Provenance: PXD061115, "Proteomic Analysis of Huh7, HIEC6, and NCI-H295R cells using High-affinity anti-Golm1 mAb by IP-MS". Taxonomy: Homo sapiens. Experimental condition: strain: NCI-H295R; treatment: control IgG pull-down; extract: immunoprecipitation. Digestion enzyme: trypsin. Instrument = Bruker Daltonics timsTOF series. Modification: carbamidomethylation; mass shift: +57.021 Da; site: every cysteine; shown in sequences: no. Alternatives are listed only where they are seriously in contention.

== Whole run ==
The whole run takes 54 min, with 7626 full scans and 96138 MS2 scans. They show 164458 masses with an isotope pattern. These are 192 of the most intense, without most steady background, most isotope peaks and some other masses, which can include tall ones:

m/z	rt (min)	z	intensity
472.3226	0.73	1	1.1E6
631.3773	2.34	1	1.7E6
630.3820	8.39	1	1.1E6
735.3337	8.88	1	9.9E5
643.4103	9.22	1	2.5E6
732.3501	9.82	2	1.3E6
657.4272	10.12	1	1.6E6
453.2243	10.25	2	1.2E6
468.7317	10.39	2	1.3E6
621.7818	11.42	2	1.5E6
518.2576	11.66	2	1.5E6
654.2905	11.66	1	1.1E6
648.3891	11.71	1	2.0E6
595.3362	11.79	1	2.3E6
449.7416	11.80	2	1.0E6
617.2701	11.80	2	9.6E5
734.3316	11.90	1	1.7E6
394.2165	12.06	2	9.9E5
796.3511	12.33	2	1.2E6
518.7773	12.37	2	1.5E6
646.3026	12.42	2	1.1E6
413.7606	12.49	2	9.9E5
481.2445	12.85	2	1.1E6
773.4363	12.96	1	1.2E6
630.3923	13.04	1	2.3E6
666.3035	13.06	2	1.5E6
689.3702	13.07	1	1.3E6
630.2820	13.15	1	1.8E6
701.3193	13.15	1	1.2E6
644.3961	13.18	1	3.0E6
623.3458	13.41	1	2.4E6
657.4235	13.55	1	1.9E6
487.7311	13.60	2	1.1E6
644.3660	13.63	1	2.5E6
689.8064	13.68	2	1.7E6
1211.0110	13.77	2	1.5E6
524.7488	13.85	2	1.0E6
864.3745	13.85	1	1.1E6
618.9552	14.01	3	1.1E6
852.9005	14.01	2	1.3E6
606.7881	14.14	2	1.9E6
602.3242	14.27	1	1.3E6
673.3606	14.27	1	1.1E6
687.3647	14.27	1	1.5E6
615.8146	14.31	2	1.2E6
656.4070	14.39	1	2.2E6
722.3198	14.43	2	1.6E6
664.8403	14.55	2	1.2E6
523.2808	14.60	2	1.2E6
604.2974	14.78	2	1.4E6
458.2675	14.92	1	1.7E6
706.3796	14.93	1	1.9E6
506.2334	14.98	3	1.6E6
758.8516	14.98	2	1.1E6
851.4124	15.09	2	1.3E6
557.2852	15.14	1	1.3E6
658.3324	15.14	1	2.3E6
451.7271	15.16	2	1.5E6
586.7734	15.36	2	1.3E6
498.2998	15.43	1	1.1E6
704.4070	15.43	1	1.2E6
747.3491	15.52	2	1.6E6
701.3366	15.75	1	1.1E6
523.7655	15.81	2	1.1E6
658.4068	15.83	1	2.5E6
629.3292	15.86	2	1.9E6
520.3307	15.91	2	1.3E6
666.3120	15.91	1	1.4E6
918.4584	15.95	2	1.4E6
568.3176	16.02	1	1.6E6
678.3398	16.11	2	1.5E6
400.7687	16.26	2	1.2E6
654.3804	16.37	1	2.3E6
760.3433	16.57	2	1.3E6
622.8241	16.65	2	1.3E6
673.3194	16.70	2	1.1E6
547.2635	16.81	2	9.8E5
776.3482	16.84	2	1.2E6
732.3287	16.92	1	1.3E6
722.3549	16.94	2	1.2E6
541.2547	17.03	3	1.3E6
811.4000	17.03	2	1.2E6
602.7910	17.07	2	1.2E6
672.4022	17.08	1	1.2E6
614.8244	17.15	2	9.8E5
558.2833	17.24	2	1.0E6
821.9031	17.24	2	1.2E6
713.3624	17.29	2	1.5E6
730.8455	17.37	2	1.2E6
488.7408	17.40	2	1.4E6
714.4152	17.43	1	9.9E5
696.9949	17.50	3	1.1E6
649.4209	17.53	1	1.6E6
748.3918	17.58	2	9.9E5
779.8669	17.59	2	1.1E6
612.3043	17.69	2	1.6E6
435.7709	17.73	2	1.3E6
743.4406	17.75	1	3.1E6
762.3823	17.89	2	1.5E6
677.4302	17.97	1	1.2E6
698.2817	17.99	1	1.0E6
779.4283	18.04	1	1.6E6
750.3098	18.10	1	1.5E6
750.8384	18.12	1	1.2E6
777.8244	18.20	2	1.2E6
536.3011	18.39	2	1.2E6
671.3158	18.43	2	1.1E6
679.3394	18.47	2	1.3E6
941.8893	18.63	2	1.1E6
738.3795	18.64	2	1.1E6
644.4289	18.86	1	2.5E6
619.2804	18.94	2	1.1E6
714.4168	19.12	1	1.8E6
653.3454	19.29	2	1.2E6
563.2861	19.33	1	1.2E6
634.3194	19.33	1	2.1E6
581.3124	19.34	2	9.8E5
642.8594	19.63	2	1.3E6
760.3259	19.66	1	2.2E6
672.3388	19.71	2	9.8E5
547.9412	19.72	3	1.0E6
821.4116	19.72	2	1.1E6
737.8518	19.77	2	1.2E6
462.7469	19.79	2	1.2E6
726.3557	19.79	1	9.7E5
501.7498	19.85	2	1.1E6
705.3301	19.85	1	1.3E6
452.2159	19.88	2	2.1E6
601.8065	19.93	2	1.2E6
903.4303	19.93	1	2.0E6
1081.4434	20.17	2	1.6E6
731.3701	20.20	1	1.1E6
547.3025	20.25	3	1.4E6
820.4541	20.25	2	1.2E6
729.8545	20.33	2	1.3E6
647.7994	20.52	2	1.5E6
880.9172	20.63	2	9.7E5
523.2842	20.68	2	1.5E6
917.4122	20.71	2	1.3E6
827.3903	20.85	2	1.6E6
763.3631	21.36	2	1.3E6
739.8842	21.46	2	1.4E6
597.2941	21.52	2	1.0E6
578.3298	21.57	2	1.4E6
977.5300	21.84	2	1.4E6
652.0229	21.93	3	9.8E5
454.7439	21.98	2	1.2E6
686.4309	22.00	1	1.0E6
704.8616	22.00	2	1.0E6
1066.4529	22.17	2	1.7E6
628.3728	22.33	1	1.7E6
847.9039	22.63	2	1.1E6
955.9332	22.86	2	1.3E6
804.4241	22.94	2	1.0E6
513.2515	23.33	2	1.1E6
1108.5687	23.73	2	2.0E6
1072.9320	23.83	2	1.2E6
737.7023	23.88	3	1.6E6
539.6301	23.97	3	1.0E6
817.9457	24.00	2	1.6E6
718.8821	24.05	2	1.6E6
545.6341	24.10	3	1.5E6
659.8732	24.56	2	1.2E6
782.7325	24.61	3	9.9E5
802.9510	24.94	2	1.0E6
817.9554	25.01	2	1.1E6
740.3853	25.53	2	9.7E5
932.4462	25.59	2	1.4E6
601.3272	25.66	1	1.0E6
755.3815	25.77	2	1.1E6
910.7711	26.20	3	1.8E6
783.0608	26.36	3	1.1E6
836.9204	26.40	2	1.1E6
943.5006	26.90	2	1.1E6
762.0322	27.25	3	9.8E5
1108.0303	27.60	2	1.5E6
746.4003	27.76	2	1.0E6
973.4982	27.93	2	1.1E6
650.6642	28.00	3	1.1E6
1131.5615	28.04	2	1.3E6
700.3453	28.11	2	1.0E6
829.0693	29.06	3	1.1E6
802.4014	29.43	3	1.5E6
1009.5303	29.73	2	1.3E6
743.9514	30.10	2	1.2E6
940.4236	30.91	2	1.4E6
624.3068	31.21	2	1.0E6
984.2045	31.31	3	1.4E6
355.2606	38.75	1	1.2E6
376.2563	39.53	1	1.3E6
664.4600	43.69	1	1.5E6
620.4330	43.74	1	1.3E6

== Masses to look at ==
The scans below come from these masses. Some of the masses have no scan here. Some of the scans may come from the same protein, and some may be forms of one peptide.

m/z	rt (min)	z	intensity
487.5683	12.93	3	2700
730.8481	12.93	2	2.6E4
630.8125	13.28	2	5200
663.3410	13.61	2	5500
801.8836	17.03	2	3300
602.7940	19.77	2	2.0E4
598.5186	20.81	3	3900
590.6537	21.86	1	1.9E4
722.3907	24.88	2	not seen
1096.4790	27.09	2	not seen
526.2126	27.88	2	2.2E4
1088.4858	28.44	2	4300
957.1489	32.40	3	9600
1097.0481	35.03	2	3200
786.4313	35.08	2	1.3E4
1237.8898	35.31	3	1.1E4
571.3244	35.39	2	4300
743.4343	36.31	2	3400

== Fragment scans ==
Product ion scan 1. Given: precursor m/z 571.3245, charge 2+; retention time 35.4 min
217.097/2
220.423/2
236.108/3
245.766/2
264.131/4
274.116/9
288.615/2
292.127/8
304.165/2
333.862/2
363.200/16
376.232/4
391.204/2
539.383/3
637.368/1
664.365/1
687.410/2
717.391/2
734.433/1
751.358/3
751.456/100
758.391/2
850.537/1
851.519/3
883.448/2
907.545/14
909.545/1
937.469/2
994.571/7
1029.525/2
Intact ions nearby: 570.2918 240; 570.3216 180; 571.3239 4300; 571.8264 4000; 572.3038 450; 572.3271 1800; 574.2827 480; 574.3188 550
Candidates:
1. FSGVLRAHVR, uncertain, 45%
2. something else, uncertain, 55%
Protein: Ras-responsive element-binding protein 1 (RREB1, Q92766), if the peptide is right
Annotation: 751.456 (y6) | 907.545 (y8) | 274.116 (b3-H2O) | 292.127 (b3) | 994.571 (y9) | 376.232 (y6++) | 264.131 (a3) | 217.097 (b2-H2O) | 850.537 (y7) | 734.433 (y6-NH3)

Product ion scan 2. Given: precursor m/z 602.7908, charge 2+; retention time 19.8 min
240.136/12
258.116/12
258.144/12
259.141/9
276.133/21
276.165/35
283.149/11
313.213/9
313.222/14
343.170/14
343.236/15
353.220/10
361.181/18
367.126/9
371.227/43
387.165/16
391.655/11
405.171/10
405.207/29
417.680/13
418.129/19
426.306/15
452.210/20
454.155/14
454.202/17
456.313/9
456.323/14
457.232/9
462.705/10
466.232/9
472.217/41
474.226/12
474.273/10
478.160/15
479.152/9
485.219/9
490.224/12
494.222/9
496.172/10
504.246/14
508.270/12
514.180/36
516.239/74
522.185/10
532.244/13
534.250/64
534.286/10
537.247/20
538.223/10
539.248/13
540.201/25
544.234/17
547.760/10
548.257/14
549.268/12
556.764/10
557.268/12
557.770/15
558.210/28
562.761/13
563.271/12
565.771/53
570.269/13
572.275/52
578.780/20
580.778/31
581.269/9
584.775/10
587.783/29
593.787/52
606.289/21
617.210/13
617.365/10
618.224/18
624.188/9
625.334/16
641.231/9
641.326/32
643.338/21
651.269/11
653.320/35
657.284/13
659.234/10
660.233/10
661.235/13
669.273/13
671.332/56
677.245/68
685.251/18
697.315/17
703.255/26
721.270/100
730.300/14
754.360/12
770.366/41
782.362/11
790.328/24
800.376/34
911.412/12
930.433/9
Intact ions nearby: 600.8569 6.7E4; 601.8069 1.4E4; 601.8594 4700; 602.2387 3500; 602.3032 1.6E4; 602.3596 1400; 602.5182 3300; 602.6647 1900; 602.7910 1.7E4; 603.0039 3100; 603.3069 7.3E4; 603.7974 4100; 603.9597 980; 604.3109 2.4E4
Candidates: not identified

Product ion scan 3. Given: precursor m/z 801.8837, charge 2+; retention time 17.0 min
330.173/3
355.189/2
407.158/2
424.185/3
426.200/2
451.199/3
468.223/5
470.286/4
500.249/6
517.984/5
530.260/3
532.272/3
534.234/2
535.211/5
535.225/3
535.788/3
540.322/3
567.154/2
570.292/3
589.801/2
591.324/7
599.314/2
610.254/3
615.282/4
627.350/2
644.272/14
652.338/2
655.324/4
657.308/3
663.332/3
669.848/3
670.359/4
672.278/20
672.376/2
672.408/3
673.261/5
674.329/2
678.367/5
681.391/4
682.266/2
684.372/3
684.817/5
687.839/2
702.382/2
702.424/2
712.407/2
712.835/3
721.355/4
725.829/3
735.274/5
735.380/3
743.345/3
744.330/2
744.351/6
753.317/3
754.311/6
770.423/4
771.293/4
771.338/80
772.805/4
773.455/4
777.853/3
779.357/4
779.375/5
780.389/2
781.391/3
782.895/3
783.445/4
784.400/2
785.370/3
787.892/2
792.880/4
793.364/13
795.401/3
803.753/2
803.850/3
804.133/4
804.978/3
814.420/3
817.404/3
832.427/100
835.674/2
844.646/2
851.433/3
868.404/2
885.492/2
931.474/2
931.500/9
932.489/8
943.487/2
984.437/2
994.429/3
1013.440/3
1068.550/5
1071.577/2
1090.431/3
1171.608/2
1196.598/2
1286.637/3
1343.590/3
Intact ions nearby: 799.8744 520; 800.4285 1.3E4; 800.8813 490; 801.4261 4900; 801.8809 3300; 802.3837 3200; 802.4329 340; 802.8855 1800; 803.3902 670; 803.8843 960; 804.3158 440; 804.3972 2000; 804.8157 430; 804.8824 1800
Candidates:
1. YNEQHVPGSPFTAR, secure, 99%
Protein: Filamin-A (FLNA, P21333)
Annotation: 832.427 (y8) | 771.338 (b6) | 672.278 (b5) | 793.364 (precursor-NH3++) | 931.500 (y9) | 591.324 (y5) | 754.311 (b6-NH3) | 678.367 (y6) | 1068.550 (y10) | 535.211 (b4) | 792.880 (precursor-H2O++) | 735.380 (y7) | 814.420 (y8-H2O) | 330.173 (y3-NH3) | 663.332 (y12++) | 753.317 (b6-H2O) | 743.345 (a6) | 994.429 (b9-H2O) | 1196.598 (y11) | 589.801 (y11-H2O++) | 407.158 (b3) | 868.404 (b7)

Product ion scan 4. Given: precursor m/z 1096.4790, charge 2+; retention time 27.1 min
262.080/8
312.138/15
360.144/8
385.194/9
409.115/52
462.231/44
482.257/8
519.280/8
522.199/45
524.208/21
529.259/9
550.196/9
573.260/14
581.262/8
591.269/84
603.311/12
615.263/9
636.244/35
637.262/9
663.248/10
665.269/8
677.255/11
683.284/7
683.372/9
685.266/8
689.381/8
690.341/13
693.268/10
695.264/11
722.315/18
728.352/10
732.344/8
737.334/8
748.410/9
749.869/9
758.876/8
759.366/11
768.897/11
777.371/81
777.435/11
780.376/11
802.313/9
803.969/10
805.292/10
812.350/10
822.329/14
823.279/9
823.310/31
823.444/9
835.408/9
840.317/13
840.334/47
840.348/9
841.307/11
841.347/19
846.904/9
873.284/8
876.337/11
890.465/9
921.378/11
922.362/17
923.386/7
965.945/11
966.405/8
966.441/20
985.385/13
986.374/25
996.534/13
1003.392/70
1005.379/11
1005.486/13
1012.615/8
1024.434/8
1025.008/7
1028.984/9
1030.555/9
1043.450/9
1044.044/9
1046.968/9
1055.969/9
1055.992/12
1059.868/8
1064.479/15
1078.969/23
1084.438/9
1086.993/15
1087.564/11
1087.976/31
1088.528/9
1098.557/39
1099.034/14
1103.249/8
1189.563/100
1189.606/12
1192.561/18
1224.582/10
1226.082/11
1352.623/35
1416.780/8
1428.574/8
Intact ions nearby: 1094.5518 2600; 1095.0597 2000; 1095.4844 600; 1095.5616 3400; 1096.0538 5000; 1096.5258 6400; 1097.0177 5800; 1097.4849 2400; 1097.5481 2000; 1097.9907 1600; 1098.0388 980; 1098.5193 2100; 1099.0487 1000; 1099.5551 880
Candidates:
1. TCM[+15.9949]INGFYPSDISVEWEK, secure, 99%
Annotation: 1189.563 (y10) | 591.269 (y4) | 777.371 (y6) | 1003.392 (b8) | 409.115 (b3) | 840.334 (b7) | 522.199 (b4) | 462.231 (y3) | 1352.623 (y11) | 636.244 (b5) | 823.310 (b7-NH3) | 1087.976 (precursor-NH3++) | 986.374 (b8-NH3) | 966.441 (y16++ isotope) | 1064.479 (precursor-CH4SO++) | 822.329 (b7-H2O) | 573.260 (y4-H2O) | 1005.486 (y8) | 690.341 (y5) | 985.385 (b8-H2O) | 965.945 (y16++) | 759.366 (y6-H2O) | 693.268 (b6) | 890.465 (y7) | 262.080 (b2) | 665.269 (a6)

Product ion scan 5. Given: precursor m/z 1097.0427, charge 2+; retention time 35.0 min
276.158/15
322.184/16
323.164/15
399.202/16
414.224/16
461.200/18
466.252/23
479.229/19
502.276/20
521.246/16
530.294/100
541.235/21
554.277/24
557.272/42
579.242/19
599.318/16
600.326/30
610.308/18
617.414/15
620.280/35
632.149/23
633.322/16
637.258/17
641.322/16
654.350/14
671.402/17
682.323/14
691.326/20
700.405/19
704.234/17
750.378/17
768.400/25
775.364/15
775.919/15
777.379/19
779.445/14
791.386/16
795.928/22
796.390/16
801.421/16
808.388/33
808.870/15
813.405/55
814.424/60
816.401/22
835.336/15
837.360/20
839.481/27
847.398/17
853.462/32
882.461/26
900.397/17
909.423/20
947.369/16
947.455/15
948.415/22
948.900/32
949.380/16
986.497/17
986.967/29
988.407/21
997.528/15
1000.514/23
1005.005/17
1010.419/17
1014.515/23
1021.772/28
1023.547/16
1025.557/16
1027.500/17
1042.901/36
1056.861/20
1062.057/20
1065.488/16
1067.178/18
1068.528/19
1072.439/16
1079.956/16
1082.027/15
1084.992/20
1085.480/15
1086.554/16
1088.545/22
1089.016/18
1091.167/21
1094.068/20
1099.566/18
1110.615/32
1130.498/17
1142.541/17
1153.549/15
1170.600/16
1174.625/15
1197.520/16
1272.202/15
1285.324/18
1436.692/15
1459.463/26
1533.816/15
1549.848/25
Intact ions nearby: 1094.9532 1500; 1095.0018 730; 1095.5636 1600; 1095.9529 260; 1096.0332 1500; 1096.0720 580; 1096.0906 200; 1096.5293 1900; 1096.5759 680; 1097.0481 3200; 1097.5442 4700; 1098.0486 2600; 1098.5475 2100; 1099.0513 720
Candidates:
1. EMYTLGITNFPIPGEPGFPL, uncertain, 60%
2. something else, uncertain, 40%
Protein: Actin-related protein 2/3 complex subunit 3 (ARPC3, O15145), if the peptide is right
Annotation: 530.294 (y5) | 813.405 (y8) | 620.280 (b5-H2O) | 808.388 (b7) | 1088.545 (precursor-NH3++) | 909.423 (b8) | 1023.547 (y10) | 641.322 (y6-H2O) | 1170.600 (y11)

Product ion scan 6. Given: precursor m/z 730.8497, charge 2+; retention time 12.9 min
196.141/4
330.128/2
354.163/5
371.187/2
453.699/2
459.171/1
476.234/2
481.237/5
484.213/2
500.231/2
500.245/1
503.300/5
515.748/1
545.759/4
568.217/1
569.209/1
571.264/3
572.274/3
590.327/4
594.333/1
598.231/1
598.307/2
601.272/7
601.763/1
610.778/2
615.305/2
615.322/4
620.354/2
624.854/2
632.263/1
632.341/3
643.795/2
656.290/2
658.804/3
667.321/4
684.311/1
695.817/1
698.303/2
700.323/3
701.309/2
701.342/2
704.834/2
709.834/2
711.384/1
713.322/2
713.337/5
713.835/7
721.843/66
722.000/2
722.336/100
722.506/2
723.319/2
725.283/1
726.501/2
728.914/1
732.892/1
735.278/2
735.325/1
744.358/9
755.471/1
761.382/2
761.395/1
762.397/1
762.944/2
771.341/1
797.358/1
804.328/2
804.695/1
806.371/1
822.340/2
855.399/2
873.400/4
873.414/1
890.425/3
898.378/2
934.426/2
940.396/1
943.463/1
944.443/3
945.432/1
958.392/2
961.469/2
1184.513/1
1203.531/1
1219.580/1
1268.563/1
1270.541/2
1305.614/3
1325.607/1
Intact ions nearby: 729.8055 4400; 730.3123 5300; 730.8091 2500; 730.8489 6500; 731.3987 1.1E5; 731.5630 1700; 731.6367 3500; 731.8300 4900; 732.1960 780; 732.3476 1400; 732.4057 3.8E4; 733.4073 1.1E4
Candidates:
1. QLEEAEEESQRI, probable, 90%
Protein: Myosin-11 (MYH11, P35749)
Annotation: 722.336 (precursor-NH3++) | 721.843 (precursor-H2O++) | 744.358 (y6-NH3) | 601.272 (y10-H2O++) | 481.237 (y8++) | 354.163 (b3-NH3) | 503.300 (y4) | 873.400 (y7-NH3) | 545.759 (y9++) | 944.443 (y8-NH3) | 632.341 (y5) | 890.425 (y7) | 700.323 (b6) | 571.264 (b5) | 761.382 (y6) | 958.392 (b8) | 615.305 (y5-NH3) | 371.187 (b3) | 500.231 (b4) | 961.469 (y8) | 656.290 (b11-H2O++) | 601.763 (y10-NH3++) | 940.396 (b8-H2O) | 943.463 (y8-H2O)

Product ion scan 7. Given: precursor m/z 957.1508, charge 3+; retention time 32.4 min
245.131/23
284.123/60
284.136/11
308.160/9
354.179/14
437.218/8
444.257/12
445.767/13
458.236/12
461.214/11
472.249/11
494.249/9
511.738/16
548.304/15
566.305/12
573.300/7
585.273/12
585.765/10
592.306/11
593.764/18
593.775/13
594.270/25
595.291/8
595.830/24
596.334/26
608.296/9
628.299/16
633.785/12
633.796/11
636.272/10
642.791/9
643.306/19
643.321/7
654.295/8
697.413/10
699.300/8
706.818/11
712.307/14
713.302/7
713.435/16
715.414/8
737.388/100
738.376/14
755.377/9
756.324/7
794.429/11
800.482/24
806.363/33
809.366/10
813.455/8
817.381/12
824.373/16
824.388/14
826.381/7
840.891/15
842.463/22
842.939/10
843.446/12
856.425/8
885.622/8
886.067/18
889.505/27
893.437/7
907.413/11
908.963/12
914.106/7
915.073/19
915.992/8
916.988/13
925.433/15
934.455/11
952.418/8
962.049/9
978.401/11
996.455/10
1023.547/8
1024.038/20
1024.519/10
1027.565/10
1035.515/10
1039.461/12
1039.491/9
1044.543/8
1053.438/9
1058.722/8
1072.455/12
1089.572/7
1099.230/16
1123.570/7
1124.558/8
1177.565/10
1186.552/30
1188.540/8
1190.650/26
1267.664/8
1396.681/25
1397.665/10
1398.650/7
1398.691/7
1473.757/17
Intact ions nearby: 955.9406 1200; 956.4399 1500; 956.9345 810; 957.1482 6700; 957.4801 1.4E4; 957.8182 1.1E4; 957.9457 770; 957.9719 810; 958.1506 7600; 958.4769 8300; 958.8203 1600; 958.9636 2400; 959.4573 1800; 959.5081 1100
Candidates:
1. EM[+15.9949]YTLGITNFPIPGEPGFPLNAIYAK, probable, 85%
2. something else, outside chance, 15%
Protein: Actin-related protein 2/3 complex subunit 3 (ARPC3, O15145)
Annotation: 737.388 (y14++) | 284.123 (int PGE) | 806.363 (b7-H2O) | 1186.552 (b10) | 889.505 (y8) | 596.334 (y11++ isotope) | 1190.650 (y11) | 1396.681 (b12) | 595.830 (y11++) | 842.463 (y16++) | 1473.757 (y14) | 548.304 (y5-NH3) | 925.433 (b8) | 824.388 (b7) | 907.413 (b8-H2O) | 636.272 (b5-H2O) | 1039.491 (b9) | 915.992 (y17++) | 1023.547 (y19++)

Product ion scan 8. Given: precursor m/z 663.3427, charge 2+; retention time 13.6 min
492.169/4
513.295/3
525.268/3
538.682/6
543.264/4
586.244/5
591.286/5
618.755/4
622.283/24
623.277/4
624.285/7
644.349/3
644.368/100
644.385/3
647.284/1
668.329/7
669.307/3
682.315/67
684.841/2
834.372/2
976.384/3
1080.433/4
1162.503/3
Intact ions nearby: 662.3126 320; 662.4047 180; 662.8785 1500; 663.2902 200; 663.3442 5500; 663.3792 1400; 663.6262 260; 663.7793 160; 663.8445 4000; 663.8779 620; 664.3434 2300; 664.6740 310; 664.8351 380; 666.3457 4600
Candidates: unassigned

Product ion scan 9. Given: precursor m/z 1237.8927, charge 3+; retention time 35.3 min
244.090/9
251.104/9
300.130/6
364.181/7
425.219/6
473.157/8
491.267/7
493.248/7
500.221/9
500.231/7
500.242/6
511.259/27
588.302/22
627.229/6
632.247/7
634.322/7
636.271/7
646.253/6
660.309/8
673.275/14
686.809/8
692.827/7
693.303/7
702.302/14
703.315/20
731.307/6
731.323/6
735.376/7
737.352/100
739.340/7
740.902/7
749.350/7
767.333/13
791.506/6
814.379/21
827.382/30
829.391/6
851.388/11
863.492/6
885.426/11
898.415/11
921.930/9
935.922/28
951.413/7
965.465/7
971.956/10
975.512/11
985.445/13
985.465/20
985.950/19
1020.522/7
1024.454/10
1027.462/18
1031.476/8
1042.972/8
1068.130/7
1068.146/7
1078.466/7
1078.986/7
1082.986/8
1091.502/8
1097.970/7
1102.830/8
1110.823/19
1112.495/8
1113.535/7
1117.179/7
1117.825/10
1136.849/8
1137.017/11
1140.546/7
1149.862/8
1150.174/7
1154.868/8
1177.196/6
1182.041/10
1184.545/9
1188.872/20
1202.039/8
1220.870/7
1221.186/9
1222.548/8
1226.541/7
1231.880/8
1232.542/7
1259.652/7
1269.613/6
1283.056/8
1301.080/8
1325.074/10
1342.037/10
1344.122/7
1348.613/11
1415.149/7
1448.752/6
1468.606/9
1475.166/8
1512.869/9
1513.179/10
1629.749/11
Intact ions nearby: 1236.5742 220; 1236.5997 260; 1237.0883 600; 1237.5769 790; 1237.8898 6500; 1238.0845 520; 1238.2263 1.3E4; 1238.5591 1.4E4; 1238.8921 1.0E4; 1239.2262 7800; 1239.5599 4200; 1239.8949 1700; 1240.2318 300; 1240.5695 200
Candidates:
1. SLGQNPTEAELQDMINEVDADGNGTIDFPEFLTM, uncertain, 60%
2. something else, uncertain, 40%
Protein: Calmodulin-1 (CALM1, P0DP23), if the peptide is right
Annotation: 737.352 (y6) | 827.382 (b8) | 511.259 (y4) | 588.302 (int PEFLT) | 1027.462 (b10) | 898.415 (b9) | 244.090 (int ADG) | 251.104 (y2) | 1231.880 (precursor-H2O+++) | 364.181 (y3) | 493.248 (y4-H2O) | 1140.546 (b11) | 500.242 (b5) | 300.130 (int GQN)

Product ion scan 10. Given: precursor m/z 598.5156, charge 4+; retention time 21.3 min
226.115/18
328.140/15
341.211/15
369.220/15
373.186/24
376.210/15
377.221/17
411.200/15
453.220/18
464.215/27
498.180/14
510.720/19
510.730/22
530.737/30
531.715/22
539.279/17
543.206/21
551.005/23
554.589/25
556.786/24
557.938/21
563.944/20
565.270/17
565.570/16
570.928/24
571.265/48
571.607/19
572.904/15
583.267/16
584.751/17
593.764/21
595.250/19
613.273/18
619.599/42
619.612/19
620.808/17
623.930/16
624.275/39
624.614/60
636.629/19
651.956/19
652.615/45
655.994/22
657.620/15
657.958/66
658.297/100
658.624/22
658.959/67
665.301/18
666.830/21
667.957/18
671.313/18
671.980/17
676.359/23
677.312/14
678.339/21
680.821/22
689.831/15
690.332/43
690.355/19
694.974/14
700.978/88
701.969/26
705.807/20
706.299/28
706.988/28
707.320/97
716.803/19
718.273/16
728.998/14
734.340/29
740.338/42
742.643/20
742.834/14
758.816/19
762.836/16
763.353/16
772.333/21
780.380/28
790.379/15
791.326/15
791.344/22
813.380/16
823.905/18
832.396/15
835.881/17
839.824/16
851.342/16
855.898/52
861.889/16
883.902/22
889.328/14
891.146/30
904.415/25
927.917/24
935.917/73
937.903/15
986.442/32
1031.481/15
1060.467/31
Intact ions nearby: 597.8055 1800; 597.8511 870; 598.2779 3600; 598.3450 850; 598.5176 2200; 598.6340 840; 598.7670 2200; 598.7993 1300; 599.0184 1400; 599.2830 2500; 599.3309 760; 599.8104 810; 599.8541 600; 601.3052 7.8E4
Candidates: unknown

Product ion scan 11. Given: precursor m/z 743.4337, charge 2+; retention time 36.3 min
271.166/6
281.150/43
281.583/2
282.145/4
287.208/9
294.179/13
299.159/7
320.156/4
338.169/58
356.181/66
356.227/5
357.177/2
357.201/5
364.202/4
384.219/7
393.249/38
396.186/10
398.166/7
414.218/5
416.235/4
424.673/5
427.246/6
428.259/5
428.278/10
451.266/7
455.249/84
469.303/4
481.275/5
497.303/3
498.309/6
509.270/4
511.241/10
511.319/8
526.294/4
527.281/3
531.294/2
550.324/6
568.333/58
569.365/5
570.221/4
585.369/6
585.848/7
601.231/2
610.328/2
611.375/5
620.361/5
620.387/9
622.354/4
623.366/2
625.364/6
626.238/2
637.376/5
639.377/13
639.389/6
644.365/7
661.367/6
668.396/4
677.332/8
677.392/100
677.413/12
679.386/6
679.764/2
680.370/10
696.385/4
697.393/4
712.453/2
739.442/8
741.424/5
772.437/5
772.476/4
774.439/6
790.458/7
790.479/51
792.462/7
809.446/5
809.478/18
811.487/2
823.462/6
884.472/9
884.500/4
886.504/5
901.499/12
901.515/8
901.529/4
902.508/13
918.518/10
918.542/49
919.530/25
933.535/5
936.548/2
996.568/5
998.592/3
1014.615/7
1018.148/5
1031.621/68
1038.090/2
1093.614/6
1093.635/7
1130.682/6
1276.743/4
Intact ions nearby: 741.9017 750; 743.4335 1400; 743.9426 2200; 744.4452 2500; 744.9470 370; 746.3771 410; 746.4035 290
Candidates: unknown

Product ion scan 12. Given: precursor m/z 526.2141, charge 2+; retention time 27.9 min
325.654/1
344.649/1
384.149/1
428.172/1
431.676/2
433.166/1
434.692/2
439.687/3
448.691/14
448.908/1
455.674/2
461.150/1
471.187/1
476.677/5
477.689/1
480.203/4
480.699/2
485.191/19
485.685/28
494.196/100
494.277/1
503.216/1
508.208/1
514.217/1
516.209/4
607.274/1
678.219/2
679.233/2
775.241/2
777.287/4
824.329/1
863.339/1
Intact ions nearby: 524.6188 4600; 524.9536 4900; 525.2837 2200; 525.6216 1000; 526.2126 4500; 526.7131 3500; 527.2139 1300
Candidates: none found

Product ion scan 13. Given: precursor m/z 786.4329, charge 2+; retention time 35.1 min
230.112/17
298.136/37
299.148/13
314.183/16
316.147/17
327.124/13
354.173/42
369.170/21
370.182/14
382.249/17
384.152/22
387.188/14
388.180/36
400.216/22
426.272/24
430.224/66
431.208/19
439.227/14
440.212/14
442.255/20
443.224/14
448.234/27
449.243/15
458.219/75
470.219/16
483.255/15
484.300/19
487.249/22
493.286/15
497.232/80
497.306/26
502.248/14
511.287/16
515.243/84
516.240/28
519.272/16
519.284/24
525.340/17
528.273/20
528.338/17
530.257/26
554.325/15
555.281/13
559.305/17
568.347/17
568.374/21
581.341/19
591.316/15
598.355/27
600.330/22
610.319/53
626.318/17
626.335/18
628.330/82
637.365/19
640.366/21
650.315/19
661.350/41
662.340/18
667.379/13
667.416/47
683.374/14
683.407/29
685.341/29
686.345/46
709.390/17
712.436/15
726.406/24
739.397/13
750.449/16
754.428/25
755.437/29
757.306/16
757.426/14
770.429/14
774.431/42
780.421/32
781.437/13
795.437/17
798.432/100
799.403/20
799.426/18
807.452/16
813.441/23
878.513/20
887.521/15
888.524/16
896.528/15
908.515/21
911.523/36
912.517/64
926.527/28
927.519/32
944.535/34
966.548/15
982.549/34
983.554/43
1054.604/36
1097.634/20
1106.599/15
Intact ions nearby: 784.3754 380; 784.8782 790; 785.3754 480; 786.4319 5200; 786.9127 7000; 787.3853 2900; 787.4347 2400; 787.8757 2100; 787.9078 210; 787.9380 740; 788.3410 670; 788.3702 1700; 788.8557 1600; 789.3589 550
Candidates:
1. DLSAAGIGLLAAATQSL, secure, 99%
Protein: Matrin-3 (MATR3, P43243)
Annotation: 798.432 (b9) | 515.243 (b6) | 628.330 (b7) | 497.232 (b6-H2O) | 458.219 (b5) | 430.224 (y4-H2O) | 610.319 (b7-H2O) | 774.431 (y8) | 661.350 (y7) | 298.136 (b3-H2O) | 388.180 (int ATQS) | 911.523 (b10) | 944.535 (y10) | 982.549 (b11) | 927.519 (y10-NH3) | 780.421 (b9-H2O) | 685.341 (b8) | 926.527 (y10-H2O) | 448.234 (y4) | 487.249 (a6) | 600.330 (a7) | 369.170 (b4-H2O) | 1097.634 (y12-NH3) | 431.208 (y4-NH3) | 230.112 (int TQ) | 316.147 (b3) | 519.272 (y5) | 888.524 (y9 isotope) | 887.521 (y9) | 1106.599 (b13-H2O) | 440.212 (b5-H2O) | 387.188 (b4) | 502.248 (y5-NH3)

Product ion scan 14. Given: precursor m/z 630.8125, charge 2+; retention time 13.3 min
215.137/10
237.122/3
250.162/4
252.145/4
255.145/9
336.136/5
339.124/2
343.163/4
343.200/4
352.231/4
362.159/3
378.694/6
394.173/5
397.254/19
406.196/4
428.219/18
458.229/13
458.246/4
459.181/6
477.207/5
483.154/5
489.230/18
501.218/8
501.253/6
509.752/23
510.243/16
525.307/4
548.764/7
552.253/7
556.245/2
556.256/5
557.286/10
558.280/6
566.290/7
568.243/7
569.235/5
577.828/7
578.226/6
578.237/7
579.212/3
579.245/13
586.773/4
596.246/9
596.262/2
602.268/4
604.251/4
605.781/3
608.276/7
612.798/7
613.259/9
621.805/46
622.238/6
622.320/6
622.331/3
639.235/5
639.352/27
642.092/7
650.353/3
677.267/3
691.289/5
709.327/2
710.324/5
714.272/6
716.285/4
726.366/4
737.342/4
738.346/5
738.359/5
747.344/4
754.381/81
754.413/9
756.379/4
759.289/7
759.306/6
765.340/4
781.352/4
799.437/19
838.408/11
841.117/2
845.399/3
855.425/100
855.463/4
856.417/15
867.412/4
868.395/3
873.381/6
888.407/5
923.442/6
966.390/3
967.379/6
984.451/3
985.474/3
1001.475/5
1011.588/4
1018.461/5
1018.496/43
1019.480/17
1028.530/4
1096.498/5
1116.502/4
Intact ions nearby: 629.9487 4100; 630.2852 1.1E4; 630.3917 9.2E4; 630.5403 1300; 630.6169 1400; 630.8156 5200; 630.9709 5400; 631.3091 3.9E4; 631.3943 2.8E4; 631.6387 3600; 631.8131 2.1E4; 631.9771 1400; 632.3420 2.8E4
Candidates:
1. ELYTDNQHLK, secure, 99%
Protein: CDK5 regulatory subunit-associated protein 2 (CDK5RAP2, Q96SN8)
Annotation: 855.425 (y7) | 754.381 (y6) | 621.805 (precursor-H2O++) | 1018.496 (y8) | 639.352 (y5) | 509.752 (y8++) | 397.254 (y3) | 428.219 (y7++) | 489.230 (b4-H2O) | 838.408 (y7-NH3) | 215.137 (a2) | 557.286 (y9-H2O++) | 501.218 (b8++) | 566.290 (y9++) | 459.181 (int TDNQ) | 1001.475 (y8-NH3) | 1096.498 (b9-H2O) | 406.196 (b3) | 525.307 (y4) | 604.251 (b5-H2O) | 622.331 (y5-NH3)

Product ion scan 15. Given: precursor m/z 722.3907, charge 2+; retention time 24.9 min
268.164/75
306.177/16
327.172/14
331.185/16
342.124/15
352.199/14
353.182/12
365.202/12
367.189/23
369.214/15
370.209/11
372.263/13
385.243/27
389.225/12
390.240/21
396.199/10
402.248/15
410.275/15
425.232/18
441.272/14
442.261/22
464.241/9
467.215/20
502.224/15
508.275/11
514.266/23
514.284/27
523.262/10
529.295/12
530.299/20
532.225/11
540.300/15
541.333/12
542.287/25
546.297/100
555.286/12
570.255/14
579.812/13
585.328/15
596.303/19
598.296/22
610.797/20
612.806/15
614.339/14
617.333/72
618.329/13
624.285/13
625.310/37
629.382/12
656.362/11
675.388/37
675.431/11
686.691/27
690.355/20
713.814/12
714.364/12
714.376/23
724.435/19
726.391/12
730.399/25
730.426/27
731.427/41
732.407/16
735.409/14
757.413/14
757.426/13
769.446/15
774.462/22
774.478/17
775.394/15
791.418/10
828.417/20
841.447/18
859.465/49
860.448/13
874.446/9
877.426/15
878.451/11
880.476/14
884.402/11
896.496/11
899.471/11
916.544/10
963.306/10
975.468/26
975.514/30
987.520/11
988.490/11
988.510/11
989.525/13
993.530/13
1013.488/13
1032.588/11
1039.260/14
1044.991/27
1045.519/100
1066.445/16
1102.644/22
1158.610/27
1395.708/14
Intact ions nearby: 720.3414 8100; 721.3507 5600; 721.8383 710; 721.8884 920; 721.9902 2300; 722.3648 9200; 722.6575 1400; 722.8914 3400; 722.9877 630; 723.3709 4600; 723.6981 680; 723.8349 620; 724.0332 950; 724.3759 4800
Candidates:
1. ATLLGEELASAAAAR, secure, 99%
Protein: Calcium-binding and coiled-coil domain-containing protein 1 (CALCOCO1, Q9P1Z2)
Annotation: 546.297 (y6) | 1045.519 (y11) | 268.164 (b3-H2O) | 617.333 (y7) | 859.465 (y9) | 385.243 (int TLLG) | 730.426 (y8) | 1158.610 (y12) | 514.266 (y11-H2O++) | 841.447 (y9-H2O) | 585.328 (b6) | 880.476 (b9-H2O) | 579.812 (y12++) | 714.364 (b7) | 988.510 (y10) | 523.262 (y11++)

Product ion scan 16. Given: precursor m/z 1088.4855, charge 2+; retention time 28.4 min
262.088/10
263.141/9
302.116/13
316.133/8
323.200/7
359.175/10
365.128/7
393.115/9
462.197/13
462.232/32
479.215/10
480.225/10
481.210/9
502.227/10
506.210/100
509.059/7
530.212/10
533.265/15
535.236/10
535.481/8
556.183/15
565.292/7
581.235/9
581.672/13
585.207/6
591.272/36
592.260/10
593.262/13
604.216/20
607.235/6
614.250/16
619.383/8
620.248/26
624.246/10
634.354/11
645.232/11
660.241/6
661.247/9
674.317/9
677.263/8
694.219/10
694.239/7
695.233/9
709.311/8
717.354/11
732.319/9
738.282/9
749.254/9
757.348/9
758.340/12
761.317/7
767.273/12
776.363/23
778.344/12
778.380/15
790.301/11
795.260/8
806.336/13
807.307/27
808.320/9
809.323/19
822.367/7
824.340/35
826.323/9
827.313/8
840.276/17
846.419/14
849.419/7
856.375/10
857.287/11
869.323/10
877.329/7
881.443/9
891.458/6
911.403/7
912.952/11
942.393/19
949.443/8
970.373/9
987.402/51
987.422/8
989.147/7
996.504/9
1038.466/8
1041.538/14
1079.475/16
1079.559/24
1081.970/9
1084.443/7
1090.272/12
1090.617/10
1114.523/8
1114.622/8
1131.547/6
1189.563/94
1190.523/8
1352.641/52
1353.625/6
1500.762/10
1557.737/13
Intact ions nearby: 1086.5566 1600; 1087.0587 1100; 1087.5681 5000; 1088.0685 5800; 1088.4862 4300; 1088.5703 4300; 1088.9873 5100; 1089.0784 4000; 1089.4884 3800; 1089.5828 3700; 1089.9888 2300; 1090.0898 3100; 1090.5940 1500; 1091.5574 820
Relative to scan 4, this peptide measures about 15.99 Da lighter. Recurring here: that scan's b2, y3, y4, y10 and y11. Shifted by that mass: that scan's b4 to 506.210, b5 to 620.248, b7 to 824.340, b8 to 987.402.
Candidates:
1. TCMINGFYPSDISVEWEK, secure, 99%
Annotation: 506.210 (b4) | 1189.563 (y10) | 1352.641 (y11) | 987.402 (b8) | 591.272 (y4) | 824.340 (b7) | 462.232 (y3) | 807.307 (b7-NH3) | 620.248 (b5) | 1079.475 (precursor-H2O++) | 806.336 (b7-H2O) | 359.175 (int MIN) | 262.088 (b2) | 502.227 (int SVEW) | 970.373 (b8-NH3) | 949.443 (y16-NH3++) | 677.263 (b6) | 365.128 (a3) | 1084.443 (b9) | 660.241 (b6-NH3)

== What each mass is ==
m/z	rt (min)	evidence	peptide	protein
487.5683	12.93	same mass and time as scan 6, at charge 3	QLEEAEEESQRI	MYH11
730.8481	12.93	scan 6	QLEEAEEESQRI	MYH11
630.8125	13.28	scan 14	ELYTDNQHLK	CDK5RAP2
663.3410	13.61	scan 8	unassigned	-
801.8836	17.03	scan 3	YNEQHVPGSPFTAR	FLNA
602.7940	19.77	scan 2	unassigned	-
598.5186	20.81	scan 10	unassigned	-
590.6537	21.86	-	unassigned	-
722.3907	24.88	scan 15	ATLLGEELASAAAAR	CALCOCO1
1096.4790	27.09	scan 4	TCM[+15.9949]INGFYPSDISVEWEK	-
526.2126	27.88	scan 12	unassigned	-
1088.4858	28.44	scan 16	TCMINGFYPSDISVEWEK	-
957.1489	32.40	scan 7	EM[+15.9949]YTLGITNFPIPGEPGFPLNAIYAK	ARPC3
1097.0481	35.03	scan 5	EMYTLGITNFPIPGEPGFPL (uncertain)	ARPC3, if the peptide is right
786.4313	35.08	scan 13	DLSAAGIGLLAAATQSL	MATR3
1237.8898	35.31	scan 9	SLGQNPTEAELQDMINEVDADGNGTIDFPEFLTM (uncertain)	CALM1, if the peptide is right
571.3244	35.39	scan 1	FSGVLRAHVR (only a guess)	RREB1, if the peptide is right
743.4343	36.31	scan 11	unassigned	-